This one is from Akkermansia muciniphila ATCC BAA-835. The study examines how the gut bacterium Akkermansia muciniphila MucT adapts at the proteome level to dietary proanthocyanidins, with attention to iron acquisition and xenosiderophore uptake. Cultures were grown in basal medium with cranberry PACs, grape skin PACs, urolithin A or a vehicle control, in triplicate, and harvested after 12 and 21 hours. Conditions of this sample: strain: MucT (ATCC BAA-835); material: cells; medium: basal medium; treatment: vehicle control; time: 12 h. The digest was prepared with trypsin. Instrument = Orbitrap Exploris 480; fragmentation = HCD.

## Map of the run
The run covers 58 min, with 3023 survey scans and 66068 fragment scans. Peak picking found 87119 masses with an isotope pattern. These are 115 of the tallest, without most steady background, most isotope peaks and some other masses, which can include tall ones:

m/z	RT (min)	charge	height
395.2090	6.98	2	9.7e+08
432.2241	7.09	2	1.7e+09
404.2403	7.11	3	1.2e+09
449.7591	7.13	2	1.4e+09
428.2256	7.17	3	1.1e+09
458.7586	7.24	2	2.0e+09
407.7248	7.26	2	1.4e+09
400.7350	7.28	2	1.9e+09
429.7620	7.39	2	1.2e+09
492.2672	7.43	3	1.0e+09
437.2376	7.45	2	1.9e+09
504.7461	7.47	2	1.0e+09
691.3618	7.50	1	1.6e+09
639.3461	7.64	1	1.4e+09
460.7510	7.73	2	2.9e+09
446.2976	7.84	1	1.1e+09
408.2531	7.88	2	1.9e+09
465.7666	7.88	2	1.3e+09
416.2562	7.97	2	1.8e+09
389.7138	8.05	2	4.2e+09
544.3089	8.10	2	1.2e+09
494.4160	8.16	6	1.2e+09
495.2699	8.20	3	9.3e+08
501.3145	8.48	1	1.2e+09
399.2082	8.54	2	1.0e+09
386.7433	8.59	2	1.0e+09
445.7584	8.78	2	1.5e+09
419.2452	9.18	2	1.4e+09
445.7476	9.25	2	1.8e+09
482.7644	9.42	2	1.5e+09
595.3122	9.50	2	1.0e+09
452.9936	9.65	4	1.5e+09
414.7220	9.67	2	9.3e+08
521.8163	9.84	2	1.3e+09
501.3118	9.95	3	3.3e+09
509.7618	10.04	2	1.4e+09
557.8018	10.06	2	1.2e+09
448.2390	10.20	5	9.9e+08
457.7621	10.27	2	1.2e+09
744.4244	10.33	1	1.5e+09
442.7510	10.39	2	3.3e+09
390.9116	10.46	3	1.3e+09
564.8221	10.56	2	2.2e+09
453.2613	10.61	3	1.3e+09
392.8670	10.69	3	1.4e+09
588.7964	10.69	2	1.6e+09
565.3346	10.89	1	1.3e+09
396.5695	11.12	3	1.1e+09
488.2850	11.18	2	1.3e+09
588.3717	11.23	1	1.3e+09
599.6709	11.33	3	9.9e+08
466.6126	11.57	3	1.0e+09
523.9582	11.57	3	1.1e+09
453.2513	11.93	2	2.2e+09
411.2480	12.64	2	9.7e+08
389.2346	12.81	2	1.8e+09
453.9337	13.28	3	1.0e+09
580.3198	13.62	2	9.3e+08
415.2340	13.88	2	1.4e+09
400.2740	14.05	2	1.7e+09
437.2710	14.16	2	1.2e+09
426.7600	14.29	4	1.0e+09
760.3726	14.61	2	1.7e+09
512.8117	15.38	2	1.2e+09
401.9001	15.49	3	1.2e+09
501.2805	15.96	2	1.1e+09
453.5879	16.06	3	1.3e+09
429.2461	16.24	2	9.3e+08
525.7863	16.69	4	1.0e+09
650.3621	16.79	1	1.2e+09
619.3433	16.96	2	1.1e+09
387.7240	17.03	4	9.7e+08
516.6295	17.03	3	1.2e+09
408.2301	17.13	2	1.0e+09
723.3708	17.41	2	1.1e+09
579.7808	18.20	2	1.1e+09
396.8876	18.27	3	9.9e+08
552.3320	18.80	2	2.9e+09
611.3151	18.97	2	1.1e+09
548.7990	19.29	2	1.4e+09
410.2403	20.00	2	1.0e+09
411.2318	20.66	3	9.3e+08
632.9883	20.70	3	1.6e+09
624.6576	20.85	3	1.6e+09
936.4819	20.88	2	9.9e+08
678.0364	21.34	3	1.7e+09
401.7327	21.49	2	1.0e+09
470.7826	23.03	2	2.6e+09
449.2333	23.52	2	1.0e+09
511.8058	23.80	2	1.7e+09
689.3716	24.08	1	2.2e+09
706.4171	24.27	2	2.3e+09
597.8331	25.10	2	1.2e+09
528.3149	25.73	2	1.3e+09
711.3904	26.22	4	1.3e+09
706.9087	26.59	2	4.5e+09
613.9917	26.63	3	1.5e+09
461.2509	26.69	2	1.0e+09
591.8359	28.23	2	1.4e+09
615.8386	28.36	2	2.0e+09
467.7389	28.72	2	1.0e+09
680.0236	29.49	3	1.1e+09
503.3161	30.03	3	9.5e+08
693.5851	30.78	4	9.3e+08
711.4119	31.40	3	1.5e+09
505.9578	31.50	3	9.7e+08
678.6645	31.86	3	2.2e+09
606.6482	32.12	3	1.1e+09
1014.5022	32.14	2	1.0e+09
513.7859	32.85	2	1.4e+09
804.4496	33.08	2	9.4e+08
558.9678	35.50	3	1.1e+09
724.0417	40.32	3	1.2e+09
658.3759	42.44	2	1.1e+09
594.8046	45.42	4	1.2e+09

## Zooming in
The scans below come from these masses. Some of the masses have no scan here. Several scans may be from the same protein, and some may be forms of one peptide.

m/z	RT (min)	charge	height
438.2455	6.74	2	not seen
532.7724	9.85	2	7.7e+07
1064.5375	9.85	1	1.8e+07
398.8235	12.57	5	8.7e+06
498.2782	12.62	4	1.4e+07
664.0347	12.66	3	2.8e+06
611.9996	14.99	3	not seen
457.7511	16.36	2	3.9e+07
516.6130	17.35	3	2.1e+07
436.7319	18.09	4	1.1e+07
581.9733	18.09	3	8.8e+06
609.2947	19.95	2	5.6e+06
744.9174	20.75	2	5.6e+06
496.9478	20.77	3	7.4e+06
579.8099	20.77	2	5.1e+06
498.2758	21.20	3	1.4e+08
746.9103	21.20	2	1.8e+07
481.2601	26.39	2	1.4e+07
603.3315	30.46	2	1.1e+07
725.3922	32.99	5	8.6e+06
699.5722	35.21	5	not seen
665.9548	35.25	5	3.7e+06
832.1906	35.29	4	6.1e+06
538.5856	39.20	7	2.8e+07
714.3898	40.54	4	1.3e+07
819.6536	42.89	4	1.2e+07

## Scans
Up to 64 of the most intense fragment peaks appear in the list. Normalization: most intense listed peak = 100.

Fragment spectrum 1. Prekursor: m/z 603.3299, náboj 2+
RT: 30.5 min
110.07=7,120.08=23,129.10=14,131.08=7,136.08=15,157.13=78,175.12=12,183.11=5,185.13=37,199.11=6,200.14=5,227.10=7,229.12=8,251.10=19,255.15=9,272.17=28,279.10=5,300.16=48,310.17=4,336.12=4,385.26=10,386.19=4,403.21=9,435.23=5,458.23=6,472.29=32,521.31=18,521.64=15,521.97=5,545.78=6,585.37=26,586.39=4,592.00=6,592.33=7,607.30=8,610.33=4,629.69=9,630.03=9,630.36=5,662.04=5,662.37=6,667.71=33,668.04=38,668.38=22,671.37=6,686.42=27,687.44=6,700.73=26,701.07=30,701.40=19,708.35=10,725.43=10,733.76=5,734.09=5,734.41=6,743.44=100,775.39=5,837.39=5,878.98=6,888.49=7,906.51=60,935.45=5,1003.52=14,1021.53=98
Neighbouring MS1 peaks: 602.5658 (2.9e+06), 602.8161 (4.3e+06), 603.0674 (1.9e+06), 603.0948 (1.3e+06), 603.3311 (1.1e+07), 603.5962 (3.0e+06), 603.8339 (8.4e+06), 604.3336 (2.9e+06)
Peak identities: 136.08 Imm-Y, 157.13 a2, 175.12 y1, 185.13 b2, 229.12 internal LD, 251.10 internal DY-CO, 255.15 y2-NH3, 272.17 y2, 279.10 internal DY, 300.16 b3, 336.12 internal DYG, 385.26 y3, 435.23 internal YGTL, 472.29 y4, 585.37 y5, 686.42 y6, 725.43 y7-H2O, 743.44 y7, 888.49 y8-H2O, 906.51 y8, 1003.52 y9-H2O, 1021.53 y9
Proposed peptide: ALDYGTLSIPR (99%)
Source protein: Crossover junction endodeoxyribonuclease RuvC (ruvC, B2UP63)

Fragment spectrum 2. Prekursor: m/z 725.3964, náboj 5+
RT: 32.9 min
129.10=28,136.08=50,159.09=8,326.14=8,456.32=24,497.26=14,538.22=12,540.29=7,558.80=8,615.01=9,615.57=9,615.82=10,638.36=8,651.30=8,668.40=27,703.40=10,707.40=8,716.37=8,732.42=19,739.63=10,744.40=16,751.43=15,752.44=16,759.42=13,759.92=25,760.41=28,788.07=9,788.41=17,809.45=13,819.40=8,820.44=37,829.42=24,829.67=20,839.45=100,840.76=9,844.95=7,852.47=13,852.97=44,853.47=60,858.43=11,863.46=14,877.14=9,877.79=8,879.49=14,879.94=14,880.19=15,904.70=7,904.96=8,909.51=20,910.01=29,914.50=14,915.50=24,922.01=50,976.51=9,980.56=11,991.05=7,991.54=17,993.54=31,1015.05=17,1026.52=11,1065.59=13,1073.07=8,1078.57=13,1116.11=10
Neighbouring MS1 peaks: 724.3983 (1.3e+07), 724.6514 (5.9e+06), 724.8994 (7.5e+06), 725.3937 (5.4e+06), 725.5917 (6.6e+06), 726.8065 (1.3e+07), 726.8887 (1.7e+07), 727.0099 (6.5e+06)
Peak identities: 129.10 y1-H2O, 136.08 Imm-Y, 159.09 Imm-W, 615.01 y17 3+, 732.42 y7, 744.40 y20 3+, 751.43 b7, 863.46 y8, 922.01 y17 2+, 1015.05 y18 2+, 1026.52 y9, 1065.59 y19 2+, 1116.11 y20 2+
Proposed peptide: KITVPDPNIIGPM[+15.9949]TTWPPRKPGAIYMGGFRAPK (90%)
Source protein: a variant or close relative of Glycosyl hydrolase family 109 protein 1 (Amuc_0017, B2UL75)

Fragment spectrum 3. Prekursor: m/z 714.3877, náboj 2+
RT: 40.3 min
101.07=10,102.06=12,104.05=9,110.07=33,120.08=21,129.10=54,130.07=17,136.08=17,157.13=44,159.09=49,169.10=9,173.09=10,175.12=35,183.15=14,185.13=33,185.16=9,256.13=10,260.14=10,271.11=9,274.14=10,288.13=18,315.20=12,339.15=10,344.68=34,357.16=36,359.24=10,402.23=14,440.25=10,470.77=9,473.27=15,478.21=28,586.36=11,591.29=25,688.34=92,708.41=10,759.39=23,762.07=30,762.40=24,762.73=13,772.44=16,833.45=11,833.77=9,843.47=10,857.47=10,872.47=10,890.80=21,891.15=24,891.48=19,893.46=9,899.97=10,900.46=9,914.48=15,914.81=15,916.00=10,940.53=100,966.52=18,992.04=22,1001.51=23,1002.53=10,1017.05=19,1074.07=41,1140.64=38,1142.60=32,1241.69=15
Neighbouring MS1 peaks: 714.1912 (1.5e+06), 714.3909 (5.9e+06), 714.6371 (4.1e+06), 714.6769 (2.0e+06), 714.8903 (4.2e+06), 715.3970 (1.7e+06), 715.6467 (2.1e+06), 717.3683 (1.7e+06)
Peak identities: 129.10 y1-H2O, 159.09 Imm-W, 256.13 internal ASP, 260.14 a2, 288.13 b2, 315.20 y3, 357.16 b3-H2O, 402.23 y4, 470.77 y9 2+, 473.27 y5, 586.36 y6, 772.44 y7, 843.47 y8, 940.53 y9, 1140.64 y11, 1241.69 y12
Proposed peptide: WTSLPAWLASPAK (99%)
Source protein: Transposase IS200-like domain-containing protein (Amuc_2050, B2UP89)
Looks chimeric with: LATATIHNTTAVKRLFDEIAPLCAER (4+), giving 175.12 y1, 185.13 b2, 478.21 y4, 591.29 y5, 688.34 y6, 708.41 b7, 759.39 y7, 872.47 y8, 1001.51 y9

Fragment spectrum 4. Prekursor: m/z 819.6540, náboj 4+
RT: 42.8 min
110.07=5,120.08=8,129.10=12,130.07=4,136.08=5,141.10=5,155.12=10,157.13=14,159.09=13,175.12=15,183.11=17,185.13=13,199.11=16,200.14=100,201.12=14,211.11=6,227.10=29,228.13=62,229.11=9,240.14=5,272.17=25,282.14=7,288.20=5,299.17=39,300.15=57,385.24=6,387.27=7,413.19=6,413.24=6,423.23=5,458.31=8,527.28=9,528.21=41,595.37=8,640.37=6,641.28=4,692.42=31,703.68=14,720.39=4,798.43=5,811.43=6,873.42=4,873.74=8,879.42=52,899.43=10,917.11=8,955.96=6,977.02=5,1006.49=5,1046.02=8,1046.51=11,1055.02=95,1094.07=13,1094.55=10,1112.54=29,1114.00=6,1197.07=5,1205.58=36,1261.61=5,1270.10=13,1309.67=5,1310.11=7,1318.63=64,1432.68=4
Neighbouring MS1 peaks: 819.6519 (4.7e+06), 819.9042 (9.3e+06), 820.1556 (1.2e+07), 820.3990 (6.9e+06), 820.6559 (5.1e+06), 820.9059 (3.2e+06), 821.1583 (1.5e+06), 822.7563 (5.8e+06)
Peak identities: none made
Proposed peptide: no reliable match

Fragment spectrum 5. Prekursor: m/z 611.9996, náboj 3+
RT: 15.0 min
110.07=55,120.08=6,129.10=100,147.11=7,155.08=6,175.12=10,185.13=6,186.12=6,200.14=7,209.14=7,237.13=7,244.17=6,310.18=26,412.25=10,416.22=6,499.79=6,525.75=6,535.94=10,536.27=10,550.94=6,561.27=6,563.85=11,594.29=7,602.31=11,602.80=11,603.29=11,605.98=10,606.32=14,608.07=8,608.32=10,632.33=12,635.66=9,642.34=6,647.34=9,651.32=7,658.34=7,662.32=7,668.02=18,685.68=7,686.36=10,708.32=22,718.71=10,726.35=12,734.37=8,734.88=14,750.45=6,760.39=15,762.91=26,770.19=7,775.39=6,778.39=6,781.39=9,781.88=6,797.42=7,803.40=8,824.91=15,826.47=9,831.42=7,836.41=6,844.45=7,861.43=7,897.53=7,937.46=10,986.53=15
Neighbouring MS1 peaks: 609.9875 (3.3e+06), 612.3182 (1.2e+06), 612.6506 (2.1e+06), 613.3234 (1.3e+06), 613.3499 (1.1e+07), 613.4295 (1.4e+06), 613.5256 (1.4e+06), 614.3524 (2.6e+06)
Peak identities: 120.08 Imm-F, 129.10 y1-H2O, 147.11 y1, 310.18 y2, 499.79 b9 2+, 606.32 prec-NH3 3+, 708.32 y6, 750.45 b7, 762.91 b14 2+, 836.41 y7, 844.45 b15 2+, 897.53 b8, 937.46 y8
Proposed peptide: TGKRPPIFTKGPEDYK (90%)
Source protein: Glycosyl hydrolase family 109 protein 1 (Amuc_0017, B2UL75)

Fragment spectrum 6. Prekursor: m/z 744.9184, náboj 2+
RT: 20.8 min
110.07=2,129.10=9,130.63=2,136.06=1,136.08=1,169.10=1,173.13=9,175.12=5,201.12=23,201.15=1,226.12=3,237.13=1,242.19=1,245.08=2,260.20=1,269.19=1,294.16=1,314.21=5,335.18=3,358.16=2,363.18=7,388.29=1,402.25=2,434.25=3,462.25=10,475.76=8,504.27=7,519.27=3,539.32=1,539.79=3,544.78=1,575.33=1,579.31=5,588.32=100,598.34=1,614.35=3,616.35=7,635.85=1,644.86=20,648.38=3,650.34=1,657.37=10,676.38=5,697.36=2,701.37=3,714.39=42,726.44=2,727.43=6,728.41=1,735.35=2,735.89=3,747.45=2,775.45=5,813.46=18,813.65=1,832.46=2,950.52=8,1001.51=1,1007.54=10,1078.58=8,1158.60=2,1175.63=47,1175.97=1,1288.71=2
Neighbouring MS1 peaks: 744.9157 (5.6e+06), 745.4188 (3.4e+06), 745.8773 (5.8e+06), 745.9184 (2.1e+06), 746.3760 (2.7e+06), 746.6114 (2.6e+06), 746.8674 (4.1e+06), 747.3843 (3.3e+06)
Peak identities: 110.07 Imm-H, 169.10 internal PA, 173.13 a2, 175.12 y1, 201.12 b2, 226.12 internal PAG, 237.13 internal HV, 294.16 internal GHV, 314.21 b3, 363.18 internal PAGH, 402.25 y3, 462.25 internal PAGHV, 475.76 y9 2+, 504.27 y10 2+, 519.27 internal PAGHVG, 539.32 b6, 539.79 y11 2+, 579.31 y12-H2O 2+, 588.32 y12 2+, 635.85 y13-H2O 2+, 644.86 y13 2+, 648.38 a7, 657.37 y6, 676.38 b7, 697.36 y7-NH3, 714.39 y7, 747.45 a8, 775.45 b8, 813.46 y8, 950.52 y9, 1007.54 y10, 1078.58 y11, 1158.60 y12-NH3, 1175.63 y12, 1288.71 y13
Proposed peptide: SLLPAGHVGPGTVQR (99%)
Source protein: Transposase IS200-like domain-containing protein (Amuc_2050, B2UP89)

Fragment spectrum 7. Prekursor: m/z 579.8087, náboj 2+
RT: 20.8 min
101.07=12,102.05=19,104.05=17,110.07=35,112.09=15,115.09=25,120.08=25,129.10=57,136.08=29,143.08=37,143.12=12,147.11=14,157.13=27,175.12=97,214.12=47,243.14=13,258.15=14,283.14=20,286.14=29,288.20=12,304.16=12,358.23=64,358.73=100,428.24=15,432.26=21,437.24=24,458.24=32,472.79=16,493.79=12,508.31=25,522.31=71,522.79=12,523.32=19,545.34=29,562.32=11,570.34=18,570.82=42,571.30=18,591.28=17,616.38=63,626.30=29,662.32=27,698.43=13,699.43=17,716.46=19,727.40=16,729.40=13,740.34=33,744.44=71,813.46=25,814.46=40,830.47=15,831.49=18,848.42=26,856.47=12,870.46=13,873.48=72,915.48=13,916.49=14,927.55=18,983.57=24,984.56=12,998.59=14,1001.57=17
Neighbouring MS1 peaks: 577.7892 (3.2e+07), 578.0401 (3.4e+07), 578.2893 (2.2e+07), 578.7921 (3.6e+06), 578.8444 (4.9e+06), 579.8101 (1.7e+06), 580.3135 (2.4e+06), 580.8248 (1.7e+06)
Peak identities: 101.07 Imm-Q, 102.05 Imm-E, 112.09 Imm-R-NH3, 175.12 y1, 258.15 a3, 286.14 b3, 304.16 y2, 428.24 b8 2+, 432.26 y3, 437.24 y7 2+, 493.79 y8 2+, 522.31 y9 2+, 545.34 y4, 571.30 prec-NH3 2+, 616.38 y5, 744.44 y6, 856.47 y7-NH3, 873.48 y7
Proposed peptide: DGLEQALKER (99%)
Source protein: Glycosyl transferase family 2 (Amuc_0499, B2UNW7)

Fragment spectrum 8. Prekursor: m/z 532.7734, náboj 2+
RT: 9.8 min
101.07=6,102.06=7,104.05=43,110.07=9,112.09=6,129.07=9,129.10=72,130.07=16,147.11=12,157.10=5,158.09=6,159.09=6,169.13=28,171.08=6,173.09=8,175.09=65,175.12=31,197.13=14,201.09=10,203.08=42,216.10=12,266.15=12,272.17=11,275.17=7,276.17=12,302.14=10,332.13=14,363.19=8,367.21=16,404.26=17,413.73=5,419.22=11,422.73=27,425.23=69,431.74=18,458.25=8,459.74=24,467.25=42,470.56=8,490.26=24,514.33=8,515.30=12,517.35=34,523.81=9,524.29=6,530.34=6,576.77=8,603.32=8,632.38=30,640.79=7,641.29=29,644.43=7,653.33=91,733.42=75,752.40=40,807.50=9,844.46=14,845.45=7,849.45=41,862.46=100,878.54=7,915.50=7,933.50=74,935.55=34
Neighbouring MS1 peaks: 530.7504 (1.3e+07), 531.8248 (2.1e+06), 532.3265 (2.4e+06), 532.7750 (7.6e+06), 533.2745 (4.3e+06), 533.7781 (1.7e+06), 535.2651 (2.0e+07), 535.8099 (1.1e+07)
Peak identities: 102.06 Imm-E, 104.05 Imm-M, 112.09 Imm-R-NH3, 158.09 y1-NH3, 173.09 internal AE-CO, 175.09 a2, 175.12 y1, 201.09 internal AE, 203.08 b2, 276.17 y2, 332.13 b3, 367.21 y6 2+, 404.26 y3, 422.73 y7-H2O 2+, 431.74 y7 2+, 458.25 y8-H2O 2+, 467.25 y8 2+, 517.35 y4, 632.38 y5, 733.42 y6, 844.46 y7-H2O, 845.45 y7-NH3, 862.46 y7, 933.50 y8
Proposed peptide: MAETDLKTR (99%)
Source protein: Transposase IS200-like domain-containing protein (Amuc_2050, B2UP89)

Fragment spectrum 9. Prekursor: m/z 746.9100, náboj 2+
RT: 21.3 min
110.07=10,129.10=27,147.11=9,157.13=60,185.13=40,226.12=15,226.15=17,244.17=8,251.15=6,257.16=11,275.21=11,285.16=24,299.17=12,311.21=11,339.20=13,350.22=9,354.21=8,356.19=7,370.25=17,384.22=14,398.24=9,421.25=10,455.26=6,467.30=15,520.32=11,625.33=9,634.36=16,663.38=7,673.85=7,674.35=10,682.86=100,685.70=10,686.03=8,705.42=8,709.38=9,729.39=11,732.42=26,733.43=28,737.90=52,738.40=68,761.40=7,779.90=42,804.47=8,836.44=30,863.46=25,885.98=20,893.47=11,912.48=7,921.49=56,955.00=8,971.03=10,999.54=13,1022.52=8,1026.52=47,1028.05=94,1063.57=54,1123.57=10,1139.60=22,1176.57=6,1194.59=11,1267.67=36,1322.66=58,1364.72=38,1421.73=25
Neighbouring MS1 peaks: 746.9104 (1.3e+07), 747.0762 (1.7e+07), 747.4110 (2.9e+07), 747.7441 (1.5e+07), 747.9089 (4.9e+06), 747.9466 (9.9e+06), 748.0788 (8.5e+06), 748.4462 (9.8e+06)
Against scan 2, the neutral mass is about 2130.14 Da lighter. The peaks in common include that scan's y7, y8 and y9.
Peak identities: 129.10 y1-H2O, 147.11 y1, 226.12 internal PGA, 226.15 b2, 244.17 y2, 339.20 internal PGAI, 354.21 b4, 467.30 b5, 625.33 b12 2+, 673.85 b13 2+, 674.35 y13-NH3 2+, 682.86 y13 2+, 732.42 y7, 737.90 prec-H2O 2+, 738.40 prec-NH3 2+, 761.40 b7, 863.46 y8, 1022.52 b10, 1026.52 y9, 1139.60 y10, 1267.67 y12, 1364.72 y13
Proposed peptide: KPGAIYMGGFRAPK (99%)
Source protein: Glycosyl hydrolase family 109 protein 1 (Amuc_0017, B2UL75)
Looks chimeric with: LAGGVAVIHVGAATETEMKEKK (3+), giving 185.13 b2, 275.21 y2, 299.17 b4, 398.24 b5, 663.38 y5, 893.47 y7, 1123.57 y9, 1322.66 y12, 1421.73 y13

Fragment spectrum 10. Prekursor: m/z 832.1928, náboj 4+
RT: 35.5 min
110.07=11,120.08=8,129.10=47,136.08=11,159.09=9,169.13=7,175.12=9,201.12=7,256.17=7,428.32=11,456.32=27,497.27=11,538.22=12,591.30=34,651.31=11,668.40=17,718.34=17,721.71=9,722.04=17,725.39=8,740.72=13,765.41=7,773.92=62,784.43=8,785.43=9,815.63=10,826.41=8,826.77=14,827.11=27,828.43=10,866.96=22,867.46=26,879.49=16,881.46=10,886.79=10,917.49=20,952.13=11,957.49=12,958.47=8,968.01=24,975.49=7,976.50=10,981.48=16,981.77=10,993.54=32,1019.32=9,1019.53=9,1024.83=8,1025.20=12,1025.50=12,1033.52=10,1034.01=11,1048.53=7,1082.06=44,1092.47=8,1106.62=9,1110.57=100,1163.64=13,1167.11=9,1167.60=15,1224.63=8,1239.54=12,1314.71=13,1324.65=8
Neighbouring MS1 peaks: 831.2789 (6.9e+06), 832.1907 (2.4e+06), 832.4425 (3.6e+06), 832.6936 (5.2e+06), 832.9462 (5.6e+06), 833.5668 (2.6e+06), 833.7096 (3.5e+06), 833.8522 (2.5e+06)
Peak identities: 120.08 Imm-F, 136.08 Imm-Y, 159.09 Imm-W, 175.12 y1, 428.32 a4, 456.32 b4, 497.27 b9 2+, 538.22 internal PDPNN, 651.31 internal PDPNNI, 668.40 b6, 721.71 y19 3+, 722.04 y19 3+ M+1, 725.39 y13 2+, 740.72 y20 3+, 765.41 y14-NH3 2+, 773.92 y14 2+, 866.96 y15 2+, 867.46 y15 2+ M+1, 879.49 b8, 881.46 b16-H2O 2+, 886.79 y24 3+, 917.49 y16 2+, 957.49 y26 3+, 968.01 y17 2+, 976.50 b9-NH3, 993.54 b9, 1033.52 y18 2+, 1082.06 y19 2+, 1106.62 b10, 1110.57 y20 2+, 1163.64 b11, 1167.11 y21 2+, 1167.60 y21 2+ M+1
Proposed peptide: KITIPDPNNIGPMTTWPPRKPGAIYMGGFR (90%)
Source protein: Glycosyl hydrolase family 109 protein 1 (Amuc_0017, B2UL75)

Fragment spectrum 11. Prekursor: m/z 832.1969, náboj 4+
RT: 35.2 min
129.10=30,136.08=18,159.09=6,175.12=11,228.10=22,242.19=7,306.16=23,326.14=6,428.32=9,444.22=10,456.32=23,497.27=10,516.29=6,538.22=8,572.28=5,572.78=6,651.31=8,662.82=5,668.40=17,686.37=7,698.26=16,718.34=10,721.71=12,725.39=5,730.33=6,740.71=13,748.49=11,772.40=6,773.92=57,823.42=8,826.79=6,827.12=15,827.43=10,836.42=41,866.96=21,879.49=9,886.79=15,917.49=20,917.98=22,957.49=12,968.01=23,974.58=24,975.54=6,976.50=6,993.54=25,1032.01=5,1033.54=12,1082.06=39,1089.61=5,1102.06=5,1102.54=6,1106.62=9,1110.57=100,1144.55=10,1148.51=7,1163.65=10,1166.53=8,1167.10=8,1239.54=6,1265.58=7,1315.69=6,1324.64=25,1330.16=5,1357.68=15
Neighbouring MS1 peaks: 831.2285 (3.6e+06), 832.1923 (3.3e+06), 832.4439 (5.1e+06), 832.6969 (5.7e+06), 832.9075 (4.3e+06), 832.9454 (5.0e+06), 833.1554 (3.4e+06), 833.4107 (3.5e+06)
Same precursor as scan 10 and at about the same time. Recurring here: that scan's y18 2+, y19 2+, y19 3+, y20 2+, y20 3+, y21 2+, y24 3+ and y26 3+.
Peak identities: 136.08 Imm-Y, 159.09 Imm-W, 175.12 y1, 242.19 b2, 428.32 a4, 456.32 b4, 497.27 b9 2+, 516.29 y14 3+, 538.22 internal PDPNN, 651.31 internal PDPNNI, 668.40 b6, 721.71 y19 3+, 725.39 y13 2+, 730.33 y6, 740.71 y20 3+, 773.92 y14 2+, 866.96 y15 2+, 879.49 b8, 886.79 y24 3+, 917.49 y16 2+, 957.49 y26 3+, 968.01 y17 2+, 993.54 b9, 1033.54 y18 2+, 1082.06 y19 2+, 1089.61 b10-NH3, 1102.06 y20-NH3 2+, 1106.62 b10, 1110.57 y20 2+, 1163.65 b11, 1167.10 y21 2+
Proposed peptide: KITIPDPNNIGPMTTWPPRKPGAIYMGGFR (90%)
Source protein: Glycosyl hydrolase family 109 protein 1 (Amuc_0017, B2UL75)
Looks chimeric with: KLDETVYDDSVLDYPGDSPEDPEPLLIHR (4+), giving 686.37 b6, 748.49 y6, 974.58 y8, 1166.53 b10, 1265.58 b11

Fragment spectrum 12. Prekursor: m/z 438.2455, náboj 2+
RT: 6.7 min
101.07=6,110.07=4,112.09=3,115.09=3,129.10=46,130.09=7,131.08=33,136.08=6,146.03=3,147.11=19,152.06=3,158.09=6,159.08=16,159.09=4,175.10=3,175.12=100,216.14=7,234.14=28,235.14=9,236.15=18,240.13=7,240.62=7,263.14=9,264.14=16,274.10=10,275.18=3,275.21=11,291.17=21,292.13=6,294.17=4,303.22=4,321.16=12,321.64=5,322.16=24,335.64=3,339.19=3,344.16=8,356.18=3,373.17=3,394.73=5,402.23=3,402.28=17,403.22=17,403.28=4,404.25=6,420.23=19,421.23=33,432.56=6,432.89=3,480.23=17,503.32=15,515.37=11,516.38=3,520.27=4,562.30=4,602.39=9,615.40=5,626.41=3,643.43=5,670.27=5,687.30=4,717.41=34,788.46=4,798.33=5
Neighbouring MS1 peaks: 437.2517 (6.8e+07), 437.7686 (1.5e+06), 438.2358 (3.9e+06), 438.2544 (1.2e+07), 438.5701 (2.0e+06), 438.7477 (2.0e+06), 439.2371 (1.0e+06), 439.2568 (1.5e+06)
Peak identities: 129.10 y1-H2O, 130.09 y1-NH3, 131.08 a2, 147.11 y1, 159.08 b2, 274.10 b3, 275.21 y2, 356.18 b7-H2O 2+, 373.17 b4, 394.73 y7 2+, 404.25 y3, 503.32 y4, 602.39 y5, 717.41 y6, 788.46 y7
Proposed peptide: SADVVEKK (99%)
Source protein: Glycosyl hydrolase family 109 protein 1 (Amuc_0017, B2UL75)

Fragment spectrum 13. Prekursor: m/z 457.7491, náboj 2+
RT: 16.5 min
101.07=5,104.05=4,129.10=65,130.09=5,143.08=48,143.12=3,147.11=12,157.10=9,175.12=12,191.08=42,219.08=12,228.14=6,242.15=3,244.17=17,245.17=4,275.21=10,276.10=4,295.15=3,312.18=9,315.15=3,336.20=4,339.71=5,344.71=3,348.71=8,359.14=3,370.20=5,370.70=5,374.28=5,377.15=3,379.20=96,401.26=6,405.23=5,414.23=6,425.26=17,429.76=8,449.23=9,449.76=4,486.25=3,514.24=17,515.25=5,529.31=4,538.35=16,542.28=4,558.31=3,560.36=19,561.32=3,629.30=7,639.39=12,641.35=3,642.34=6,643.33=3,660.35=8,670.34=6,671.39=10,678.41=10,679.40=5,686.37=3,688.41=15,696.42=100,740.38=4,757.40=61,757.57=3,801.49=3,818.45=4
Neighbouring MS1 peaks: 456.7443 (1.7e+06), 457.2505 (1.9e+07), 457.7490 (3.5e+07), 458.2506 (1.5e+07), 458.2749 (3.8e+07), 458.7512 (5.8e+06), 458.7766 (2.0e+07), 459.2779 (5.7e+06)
Peak identities: 104.05 Imm-M, 175.12 y1, 191.08 a2, 219.08 b2, 276.10 b3, 295.15 y2-NH3, 312.18 y2, 339.71 y6-H2O 2+, 348.71 y6 2+, 359.14 b4-H2O, 377.15 b4, 405.23 y7-H2O 2+, 414.23 y7 2+, 425.26 y3, 449.23 prec-NH3 2+, 538.35 y4, 639.39 y5, 678.41 y6-H2O, 696.42 y6, 740.38 b7
Proposed peptide: SMGTLLHR (99%)
Source protein: Transposase IS200-like domain-containing protein (Amuc_2050, B2UP89)
Looks chimeric with: GGLQWVKK (2+), giving 147.11 y1, 228.14 b3, 275.21 y2, 374.28 y3, 542.28 b5, 560.36 y4, 688.41 y5

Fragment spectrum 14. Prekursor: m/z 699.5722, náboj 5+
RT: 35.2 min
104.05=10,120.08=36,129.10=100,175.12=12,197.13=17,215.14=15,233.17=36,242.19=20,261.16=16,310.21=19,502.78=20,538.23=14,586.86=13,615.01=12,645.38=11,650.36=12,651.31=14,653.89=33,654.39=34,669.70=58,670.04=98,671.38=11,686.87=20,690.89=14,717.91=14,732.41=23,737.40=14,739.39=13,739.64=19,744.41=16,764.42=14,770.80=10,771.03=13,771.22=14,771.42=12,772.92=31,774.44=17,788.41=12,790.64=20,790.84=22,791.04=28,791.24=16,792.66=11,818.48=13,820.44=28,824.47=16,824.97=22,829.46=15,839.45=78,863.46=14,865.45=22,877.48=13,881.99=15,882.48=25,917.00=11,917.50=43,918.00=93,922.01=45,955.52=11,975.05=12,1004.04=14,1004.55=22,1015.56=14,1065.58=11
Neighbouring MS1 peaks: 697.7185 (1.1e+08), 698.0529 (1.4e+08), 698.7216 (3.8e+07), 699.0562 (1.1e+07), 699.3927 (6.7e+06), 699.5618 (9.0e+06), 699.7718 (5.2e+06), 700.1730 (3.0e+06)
Peak identities: 104.05 Imm-M, 120.08 Imm-F, 129.10 y1-H2O, 197.13 b2-H2O, 215.14 b2, 310.21 b3-H2O, 538.23 internal PDPNN, 615.01 y17 3+, 732.41 y7, 744.41 y20 3+, 820.44 y22 3+, 824.97 y15 2+, 839.45 y23 3+, 863.46 y8, 865.45 b8, 922.01 y17 2+, 1065.58 b19 2+
Proposed peptide: ITIPDPNNIGPMTTWPPRKPGAIYMGGFRAPK (90%)
Source protein: Glycosyl hydrolase family 109 protein 1 (Amuc_0017, B2UL75)

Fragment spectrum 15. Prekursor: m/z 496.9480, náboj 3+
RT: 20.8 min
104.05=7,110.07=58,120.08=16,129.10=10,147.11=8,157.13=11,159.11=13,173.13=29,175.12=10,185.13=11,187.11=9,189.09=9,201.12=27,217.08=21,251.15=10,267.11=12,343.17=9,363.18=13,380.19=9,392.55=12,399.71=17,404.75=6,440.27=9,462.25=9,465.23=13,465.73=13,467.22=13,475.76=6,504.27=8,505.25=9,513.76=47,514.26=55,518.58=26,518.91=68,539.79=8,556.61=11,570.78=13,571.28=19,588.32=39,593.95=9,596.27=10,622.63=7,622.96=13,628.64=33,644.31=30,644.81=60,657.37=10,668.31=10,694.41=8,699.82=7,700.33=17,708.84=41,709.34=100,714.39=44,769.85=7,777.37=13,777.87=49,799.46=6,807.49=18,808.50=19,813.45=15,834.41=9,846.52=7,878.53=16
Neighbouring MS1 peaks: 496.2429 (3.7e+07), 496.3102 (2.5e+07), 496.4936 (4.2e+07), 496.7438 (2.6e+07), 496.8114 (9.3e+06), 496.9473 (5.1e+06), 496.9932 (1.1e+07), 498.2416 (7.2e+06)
The same neutral mass as scan 6, in a different charge state and at about the same time. Recurring here: scan 6's y1, y6, y7, y8, y9 2+, y10 2+, y11 2+ and y12 2+.
Peak identities: 110.07 Imm-H, 173.13 a2, 175.12 y1, 201.12 b2, 363.18 internal PAGH, 392.55 y12 3+, 462.25 internal PAGHV, 475.76 y9 2+, 504.27 y10 2+, 539.79 y11 2+, 588.32 y12 2+, 657.37 y6, 714.39 y7, 813.45 y8
Proposed peptide: SLLPAGHVGPGTVQR (99%)
Source protein: Transposase IS200-like domain-containing protein (Amuc_2050, B2UP89)

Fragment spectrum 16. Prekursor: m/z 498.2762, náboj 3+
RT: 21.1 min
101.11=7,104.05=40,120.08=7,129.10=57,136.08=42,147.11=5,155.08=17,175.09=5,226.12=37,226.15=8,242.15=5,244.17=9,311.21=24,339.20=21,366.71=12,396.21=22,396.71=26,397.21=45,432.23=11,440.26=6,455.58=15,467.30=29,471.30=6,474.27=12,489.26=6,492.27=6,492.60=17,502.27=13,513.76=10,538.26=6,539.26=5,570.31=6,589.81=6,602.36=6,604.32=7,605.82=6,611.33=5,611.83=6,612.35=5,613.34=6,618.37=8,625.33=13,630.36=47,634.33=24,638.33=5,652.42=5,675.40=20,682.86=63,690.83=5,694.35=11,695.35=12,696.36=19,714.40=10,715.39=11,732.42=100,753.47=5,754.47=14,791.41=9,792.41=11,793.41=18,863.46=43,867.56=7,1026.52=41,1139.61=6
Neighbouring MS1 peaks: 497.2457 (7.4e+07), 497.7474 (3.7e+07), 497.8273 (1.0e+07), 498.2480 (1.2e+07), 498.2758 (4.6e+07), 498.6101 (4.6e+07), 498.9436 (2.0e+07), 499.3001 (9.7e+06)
The same neutral mass as scan 9, in a different charge state and at about the same time. Shared peaks include scan 9's b12 2+, y1, y2, y7, y8, y9, y10 and y13 2+.
Peak identities: 101.11 a1, 104.05 Imm-M, 120.08 Imm-F, 129.10 y1-H2O, 136.08 Imm-Y, 147.11 y1, 155.08 internal PG, 226.12 internal PGA, 226.15 b2, 242.15 internal GAI, 244.17 y2, 339.20 internal PGAI, 366.71 y7 2+, 432.23 y8 2+, 455.58 y13 3+, 467.30 b5, 471.30 y4, 492.27 prec-H2O 3+, 492.60 prec-NH3 3+, 502.27 internal PGAIY, 513.76 y9 2+, 589.81 b11 2+, 602.36 a6, 605.82 y11 2+, 612.35 b6-H2O, 613.34 b6-NH3, 618.37 y5, 625.33 b12 2+, 630.36 b6, 634.33 y12 2+, 675.40 y6, 682.86 y13 2+, 715.39 y7-NH3, 732.42 y7, 863.46 y8, 1026.52 y9, 1139.61 y10
Proposed peptide: KPGAIYMGGFRAPK (99%)
Source protein: Glycosyl hydrolase family 109 protein 1 (Amuc_0017, B2UL75)

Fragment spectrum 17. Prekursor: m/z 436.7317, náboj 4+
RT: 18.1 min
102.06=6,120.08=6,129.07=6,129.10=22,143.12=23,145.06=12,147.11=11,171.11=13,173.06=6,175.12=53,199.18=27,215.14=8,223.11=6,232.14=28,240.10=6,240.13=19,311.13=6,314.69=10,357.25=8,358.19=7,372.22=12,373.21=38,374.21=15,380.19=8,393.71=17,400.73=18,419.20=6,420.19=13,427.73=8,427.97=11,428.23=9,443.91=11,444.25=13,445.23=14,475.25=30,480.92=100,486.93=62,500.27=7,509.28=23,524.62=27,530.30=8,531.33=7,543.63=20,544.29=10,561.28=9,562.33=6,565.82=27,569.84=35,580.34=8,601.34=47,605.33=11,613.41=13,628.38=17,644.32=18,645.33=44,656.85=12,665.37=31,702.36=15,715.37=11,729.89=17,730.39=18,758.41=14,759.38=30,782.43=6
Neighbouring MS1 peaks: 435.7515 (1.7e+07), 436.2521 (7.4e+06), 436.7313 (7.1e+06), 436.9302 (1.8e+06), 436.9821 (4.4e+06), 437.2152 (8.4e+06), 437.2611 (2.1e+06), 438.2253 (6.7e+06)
Peak identities: 102.06 Imm-E, 145.06 a2, 173.06 b2, 175.12 y1, 232.14 y2, 443.91 y11 3+, 444.25 y11 3+ M+1, 445.23 y7 2+, 486.93 y12 3+, 500.27 y8-H2O 2+, 509.28 y8 2+, 524.62 y13 3+, 543.63 y14 3+, 565.82 y9 2+, 601.34 y10 2+, 656.85 y11-NH3 2+, 665.37 y11 2+, 729.89 y12 2+, 730.39 y12 2+ M+1
Proposed peptide: DGLEQALKEREKDGR (99%)
Source protein: Glycosyl transferase family 2 (Amuc_0499, B2UNW7)

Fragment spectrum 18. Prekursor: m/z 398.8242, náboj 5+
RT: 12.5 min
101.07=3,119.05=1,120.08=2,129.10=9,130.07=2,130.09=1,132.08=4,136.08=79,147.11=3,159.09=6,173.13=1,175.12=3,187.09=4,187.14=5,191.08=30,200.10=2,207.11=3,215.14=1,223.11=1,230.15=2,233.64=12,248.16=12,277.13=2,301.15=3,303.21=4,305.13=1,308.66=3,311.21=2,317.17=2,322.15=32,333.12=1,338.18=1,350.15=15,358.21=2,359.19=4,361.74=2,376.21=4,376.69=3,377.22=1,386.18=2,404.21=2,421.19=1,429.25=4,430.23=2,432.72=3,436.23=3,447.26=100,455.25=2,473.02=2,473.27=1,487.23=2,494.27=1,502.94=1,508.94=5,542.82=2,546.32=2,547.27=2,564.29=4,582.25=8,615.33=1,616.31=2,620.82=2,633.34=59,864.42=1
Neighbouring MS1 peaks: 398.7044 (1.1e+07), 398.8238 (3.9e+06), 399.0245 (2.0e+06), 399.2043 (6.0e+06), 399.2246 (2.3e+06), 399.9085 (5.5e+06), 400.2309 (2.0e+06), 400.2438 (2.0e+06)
Peak identities: 120.08 Imm-F, 136.08 Imm-Y, 175.12 y1, 233.64 y3 2+, 303.21 y2, 358.21 internal PIF, 404.21 y6 2+, 432.72 y7 2+, 508.94 b14 3+, 620.82 y10 2+, 864.42 y7
Proposed peptide: TGKRPPIFTKGPEDYKR (90%)
Source protein: Glycosyl hydrolase family 109 protein 1 (Amuc_0017, B2UL75)

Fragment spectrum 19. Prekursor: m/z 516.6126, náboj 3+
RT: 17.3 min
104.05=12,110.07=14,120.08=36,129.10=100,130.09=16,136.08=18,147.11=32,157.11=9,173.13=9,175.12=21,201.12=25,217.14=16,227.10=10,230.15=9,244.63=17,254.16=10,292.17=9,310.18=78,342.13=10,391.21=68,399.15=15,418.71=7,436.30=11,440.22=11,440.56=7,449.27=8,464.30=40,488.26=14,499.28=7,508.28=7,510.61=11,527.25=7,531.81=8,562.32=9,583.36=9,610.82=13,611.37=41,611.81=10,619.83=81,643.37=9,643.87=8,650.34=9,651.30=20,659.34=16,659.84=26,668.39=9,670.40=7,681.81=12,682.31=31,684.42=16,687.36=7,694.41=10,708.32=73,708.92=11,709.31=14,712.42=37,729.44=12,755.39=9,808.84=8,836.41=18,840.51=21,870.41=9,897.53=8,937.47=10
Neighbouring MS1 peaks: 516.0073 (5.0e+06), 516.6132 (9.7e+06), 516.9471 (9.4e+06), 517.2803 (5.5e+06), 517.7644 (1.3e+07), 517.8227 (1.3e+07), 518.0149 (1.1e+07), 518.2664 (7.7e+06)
Relative to scan 5, the neutral mass is about 286.16 Da lighter. The peaks in common include that scan's y1, y2, y6, y7 and y8. Shifted by that mass, divided by the ion's charge: scan 5's b7 to 464.30 (b4 here), b14 2+ to 619.83 (b11 2+ here).
Peak identities: 120.08 Imm-F, 129.10 y1-H2O, 130.09 y1-NH3, 136.08 Imm-Y, 147.11 y1, 227.10 internal PE, 230.15 internal TK, 254.16 b2, 292.17 y2-H2O, 310.18 y2, 342.13 internal PED, 399.15 internal GPED, 418.71 y7 2+, 436.30 a4, 449.27 b8 2+, 464.30 b4, 510.61 prec-H2O 3+, 562.32 b10 2+, 610.82 b11-H2O 2+, 619.83 b11 2+, 651.30 y5, 684.42 a6, 687.36 y12-H2O 2+, 694.41 b6-H2O, 708.32 y6, 712.42 b6, 836.41 y7, 840.51 b7, 897.53 b8, 937.47 y8
Proposed peptide: RPPIFTKGPEDYK (99%)
Source protein: Glycosyl hydrolase family 109 protein 1 (Amuc_0017, B2UL75)
Looks chimeric with: RYAPPIPEEHDSYCVKR (4+), giving 175.12 y1, 391.21 b3, 488.26 b4, 755.39 y6, 870.41 y7

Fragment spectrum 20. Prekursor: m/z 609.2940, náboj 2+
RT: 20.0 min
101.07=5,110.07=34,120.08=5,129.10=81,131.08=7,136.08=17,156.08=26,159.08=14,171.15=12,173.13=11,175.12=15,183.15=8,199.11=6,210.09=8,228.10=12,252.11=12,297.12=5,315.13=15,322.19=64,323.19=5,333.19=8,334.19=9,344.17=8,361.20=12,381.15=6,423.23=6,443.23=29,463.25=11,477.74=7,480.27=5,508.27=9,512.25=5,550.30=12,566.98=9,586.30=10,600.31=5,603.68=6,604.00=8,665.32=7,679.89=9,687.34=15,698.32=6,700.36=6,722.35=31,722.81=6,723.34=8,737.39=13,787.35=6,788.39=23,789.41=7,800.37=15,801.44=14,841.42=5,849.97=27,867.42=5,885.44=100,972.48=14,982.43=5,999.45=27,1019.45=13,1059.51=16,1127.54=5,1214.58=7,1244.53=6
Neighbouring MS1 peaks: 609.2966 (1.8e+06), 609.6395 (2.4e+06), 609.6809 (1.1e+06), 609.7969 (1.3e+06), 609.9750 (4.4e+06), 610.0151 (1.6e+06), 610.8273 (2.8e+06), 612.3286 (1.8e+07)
Peak identities: 120.08 Imm-F, 131.08 a2, 136.08 Imm-Y, 159.08 b2, 175.12 y1, 199.11 internal PT, 228.10 b3-H2O, 315.13 b4-H2O, 322.19 y2, 344.17 y5 2+, 423.23 y3, 443.23 y7 2+, 477.74 y8-H2O 2+, 586.30 y4, 687.34 y5, 788.39 y6, 867.42 y7-H2O, 885.44 y7, 972.48 y8, 1059.51 y9
Proposed peptide: ASSSPTTYTFR (99%)
Source protein: Glycosyl transferase family 2 (Amuc_0499, B2UNW7)

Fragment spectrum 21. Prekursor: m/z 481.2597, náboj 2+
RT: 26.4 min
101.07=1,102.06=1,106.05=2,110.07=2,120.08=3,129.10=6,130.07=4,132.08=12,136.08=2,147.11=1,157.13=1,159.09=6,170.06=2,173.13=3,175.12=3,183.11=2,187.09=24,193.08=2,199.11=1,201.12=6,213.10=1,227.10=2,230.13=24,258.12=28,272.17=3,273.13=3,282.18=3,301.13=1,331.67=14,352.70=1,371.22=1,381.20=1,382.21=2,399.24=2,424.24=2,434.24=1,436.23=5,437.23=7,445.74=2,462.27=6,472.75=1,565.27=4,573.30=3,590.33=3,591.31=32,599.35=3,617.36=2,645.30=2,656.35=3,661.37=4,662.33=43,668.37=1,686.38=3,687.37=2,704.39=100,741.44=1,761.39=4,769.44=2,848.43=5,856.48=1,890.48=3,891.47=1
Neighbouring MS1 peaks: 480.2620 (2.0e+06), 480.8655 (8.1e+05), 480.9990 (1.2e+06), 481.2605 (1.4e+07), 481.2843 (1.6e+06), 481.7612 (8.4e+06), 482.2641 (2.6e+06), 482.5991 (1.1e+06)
Peak identities: 102.06 Imm-E, 106.05 y1, 159.09 Imm-W, 173.13 internal LS-CO, 183.11 internal LS-H2O, 193.08 y2, 201.12 internal LS, 230.13 a2, 258.12 b2, 352.70 y6 2+, 399.24 internal IER, 437.23 y7-NH3 2+, 445.74 y7 2+, 462.27 y4, 472.75 prec-NH3 2+, 573.30 y5-H2O, 591.31 y5, 656.35 b5, 686.38 y6-H2O, 704.39 y6, 741.44 a6, 769.44 b6, 890.48 y7
Proposed peptide: AWIERLSS (99%)
Source protein: Transposase IS200-like domain-containing protein (Amuc_2050, B2UP89)

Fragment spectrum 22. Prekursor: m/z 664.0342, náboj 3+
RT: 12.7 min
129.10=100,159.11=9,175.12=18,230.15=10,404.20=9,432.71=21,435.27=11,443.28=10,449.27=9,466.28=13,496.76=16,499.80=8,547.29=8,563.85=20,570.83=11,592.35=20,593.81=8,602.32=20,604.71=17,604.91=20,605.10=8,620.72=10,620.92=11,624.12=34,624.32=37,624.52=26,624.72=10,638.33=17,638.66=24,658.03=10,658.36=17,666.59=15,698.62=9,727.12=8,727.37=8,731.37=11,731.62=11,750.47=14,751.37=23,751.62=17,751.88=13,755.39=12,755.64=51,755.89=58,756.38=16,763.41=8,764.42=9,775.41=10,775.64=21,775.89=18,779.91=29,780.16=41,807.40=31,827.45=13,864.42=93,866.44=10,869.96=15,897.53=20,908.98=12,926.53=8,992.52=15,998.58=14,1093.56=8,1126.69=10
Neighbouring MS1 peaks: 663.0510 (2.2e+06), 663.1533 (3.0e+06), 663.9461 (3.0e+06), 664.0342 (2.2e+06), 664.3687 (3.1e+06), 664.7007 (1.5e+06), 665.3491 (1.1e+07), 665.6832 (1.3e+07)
Same neutral mass as scan 18, in a different charge state and at about the same time. Shared peaks include that scan's y1, y6 2+, y7 and y7 2+.
Peak identities: 175.12 y1, 404.20 y6 2+, 432.71 y7 2+, 443.28 b4, 449.27 b8 2+, 466.28 y3, 496.76 y8 2+, 499.80 b9 2+, 547.29 y9 2+, 592.35 b11 2+, 658.03 prec-H2O 3+, 658.36 prec-NH3 3+, 750.47 b7, 807.40 y6, 864.42 y7, 897.53 b8, 992.52 y8, 998.58 b9, 1093.56 y9
Proposed peptide: TGKRPPIFTKGPEDYKR (99%)
Source protein: Glycosyl hydrolase family 109 protein 1 (Amuc_0017, B2UL75)

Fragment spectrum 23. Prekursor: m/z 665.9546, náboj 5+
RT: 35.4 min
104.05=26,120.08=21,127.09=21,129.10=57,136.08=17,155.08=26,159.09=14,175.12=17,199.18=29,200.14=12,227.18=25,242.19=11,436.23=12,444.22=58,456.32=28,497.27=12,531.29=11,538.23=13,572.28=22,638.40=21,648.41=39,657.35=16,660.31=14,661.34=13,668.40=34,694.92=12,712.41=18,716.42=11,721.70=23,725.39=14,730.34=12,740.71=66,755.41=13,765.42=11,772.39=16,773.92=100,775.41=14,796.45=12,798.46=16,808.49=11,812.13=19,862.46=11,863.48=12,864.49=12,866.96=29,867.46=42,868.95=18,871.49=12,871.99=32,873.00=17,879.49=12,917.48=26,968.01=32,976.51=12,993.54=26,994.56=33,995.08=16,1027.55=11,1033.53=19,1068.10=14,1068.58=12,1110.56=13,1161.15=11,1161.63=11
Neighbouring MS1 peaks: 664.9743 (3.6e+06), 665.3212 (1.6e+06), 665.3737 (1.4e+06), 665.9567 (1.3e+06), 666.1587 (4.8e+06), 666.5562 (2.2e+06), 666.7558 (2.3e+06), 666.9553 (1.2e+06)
The same neutral mass as scan 10, at another charge and at about the same time. The peaks in common include that scan's y14 2+, y15 2+, y16 2+, y17 2+, y18 2+, y19 3+, y20 2+ and y20 3+.
Peak identities: 104.05 Imm-M, 120.08 Imm-F, 127.09 internal GP-CO, 136.08 Imm-Y, 155.08 internal GP, 159.09 Imm-W, 175.12 y1, 242.19 b2, 436.23 y4, 456.32 b4, 497.27 b9 2+, 538.23 internal PDPNN, 668.40 b6, 721.70 y19 3+, 725.39 y13 2+, 730.34 y6, 740.71 y20 3+, 773.92 y14 2+, 862.46 b8-NH3, 866.96 y15 2+, 867.46 y15 2+ M+1, 879.49 b8, 917.48 y16 2+, 968.01 y17 2+, 976.51 b9-NH3, 993.54 b9, 1033.53 y18 2+, 1110.56 y20 2+
Proposed peptide: KITIPDPNNIGPMTTWPPRKPGAIYMGGFR (99%)
Source protein: Glycosyl hydrolase family 109 protein 1 (Amuc_0017, B2UL75)

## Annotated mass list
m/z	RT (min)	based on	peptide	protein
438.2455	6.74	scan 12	SADVVEKK	Amuc_0017
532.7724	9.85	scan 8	MAETDLKTR	Transposase IS200-like domain-containing protein (B2UP89)
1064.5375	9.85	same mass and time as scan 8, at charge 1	MAETDLKTR	Transposase IS200-like domain-containing protein (B2UP89)
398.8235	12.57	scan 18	TGKRPPIFTKGPEDYKR	Amuc_0017
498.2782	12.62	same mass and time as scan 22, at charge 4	TGKRPPIFTKGPEDYKR	Amuc_0017
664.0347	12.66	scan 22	TGKRPPIFTKGPEDYKR	Amuc_0017
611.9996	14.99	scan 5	TGKRPPIFTKGPEDYK	Amuc_0017
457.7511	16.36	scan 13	SMGTLLHR	Transposase IS200-like domain-containing protein (B2UP89)
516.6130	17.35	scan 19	RPPIFTKGPEDYK	Amuc_0017
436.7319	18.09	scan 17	DGLEQALKEREKDGR	Glycosyl transferase family 2 (B2UNW7)
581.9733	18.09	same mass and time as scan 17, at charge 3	DGLEQALKEREKDGR	Glycosyl transferase family 2 (B2UNW7)
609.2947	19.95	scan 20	ASSSPTTYTFR	Glycosyl transferase family 2 (B2UNW7)
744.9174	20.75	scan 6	SLLPAGHVGPGTVQR	Transposase IS200-like domain-containing protein (B2UP89)
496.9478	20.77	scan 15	SLLPAGHVGPGTVQR	Transposase IS200-like domain-containing protein (B2UP89)
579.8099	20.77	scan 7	DGLEQALKER	Glycosyl transferase family 2 (B2UNW7)
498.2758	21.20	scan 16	KPGAIYMGGFRAPK	Amuc_0017
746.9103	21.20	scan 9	KPGAIYMGGFRAPK	Amuc_0017
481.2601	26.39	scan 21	AWIERLSS	Transposase IS200-like domain-containing protein (B2UP89)
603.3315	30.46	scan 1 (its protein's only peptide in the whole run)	ALDYGTLSIPR	ruvC (rests on one peptide)
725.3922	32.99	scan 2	KITVPDPNIIGPM[+15.9949]TTWPPRKPGAIYMGGFRAPK	a variant or close relative of Amuc_0017
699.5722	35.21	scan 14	ITIPDPNNIGPMTTWPPRKPGAIYMGGFRAPK	Amuc_0017
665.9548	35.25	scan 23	KITIPDPNNIGPMTTWPPRKPGAIYMGGFR	Amuc_0017
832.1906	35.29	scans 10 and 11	KITIPDPNNIGPMTTWPPRKPGAIYMGGFR	Amuc_0017
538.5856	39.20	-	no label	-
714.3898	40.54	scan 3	WTSLPAWLASPAK	Transposase IS200-like domain-containing protein (B2UP89)
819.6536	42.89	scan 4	no label	-

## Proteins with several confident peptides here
- Scans 2, 5, 9, 10, 11, 12, 14, 16, 18, 19, 22 and 23: 8 peptides of Glycosyl hydrolase family 109 protein 1 (Amuc_0017, B2UL75) or of its close relatives.
- Scans 3, 6, 8, 13, 15 and 21: 5 peptides of Transposase IS200-like domain-containing protein (Amuc_2050, B2UP89). These scans cover residues 143-155, 198-212, 309-316 and 320-336 of its 336 residues.
- Scans 7, 17 and 20: 3 peptides of Glycosyl transferase family 2 (Amuc_0499, B2UNW7). These scans cover residues 54-68 and 204-214 of its 312 residues.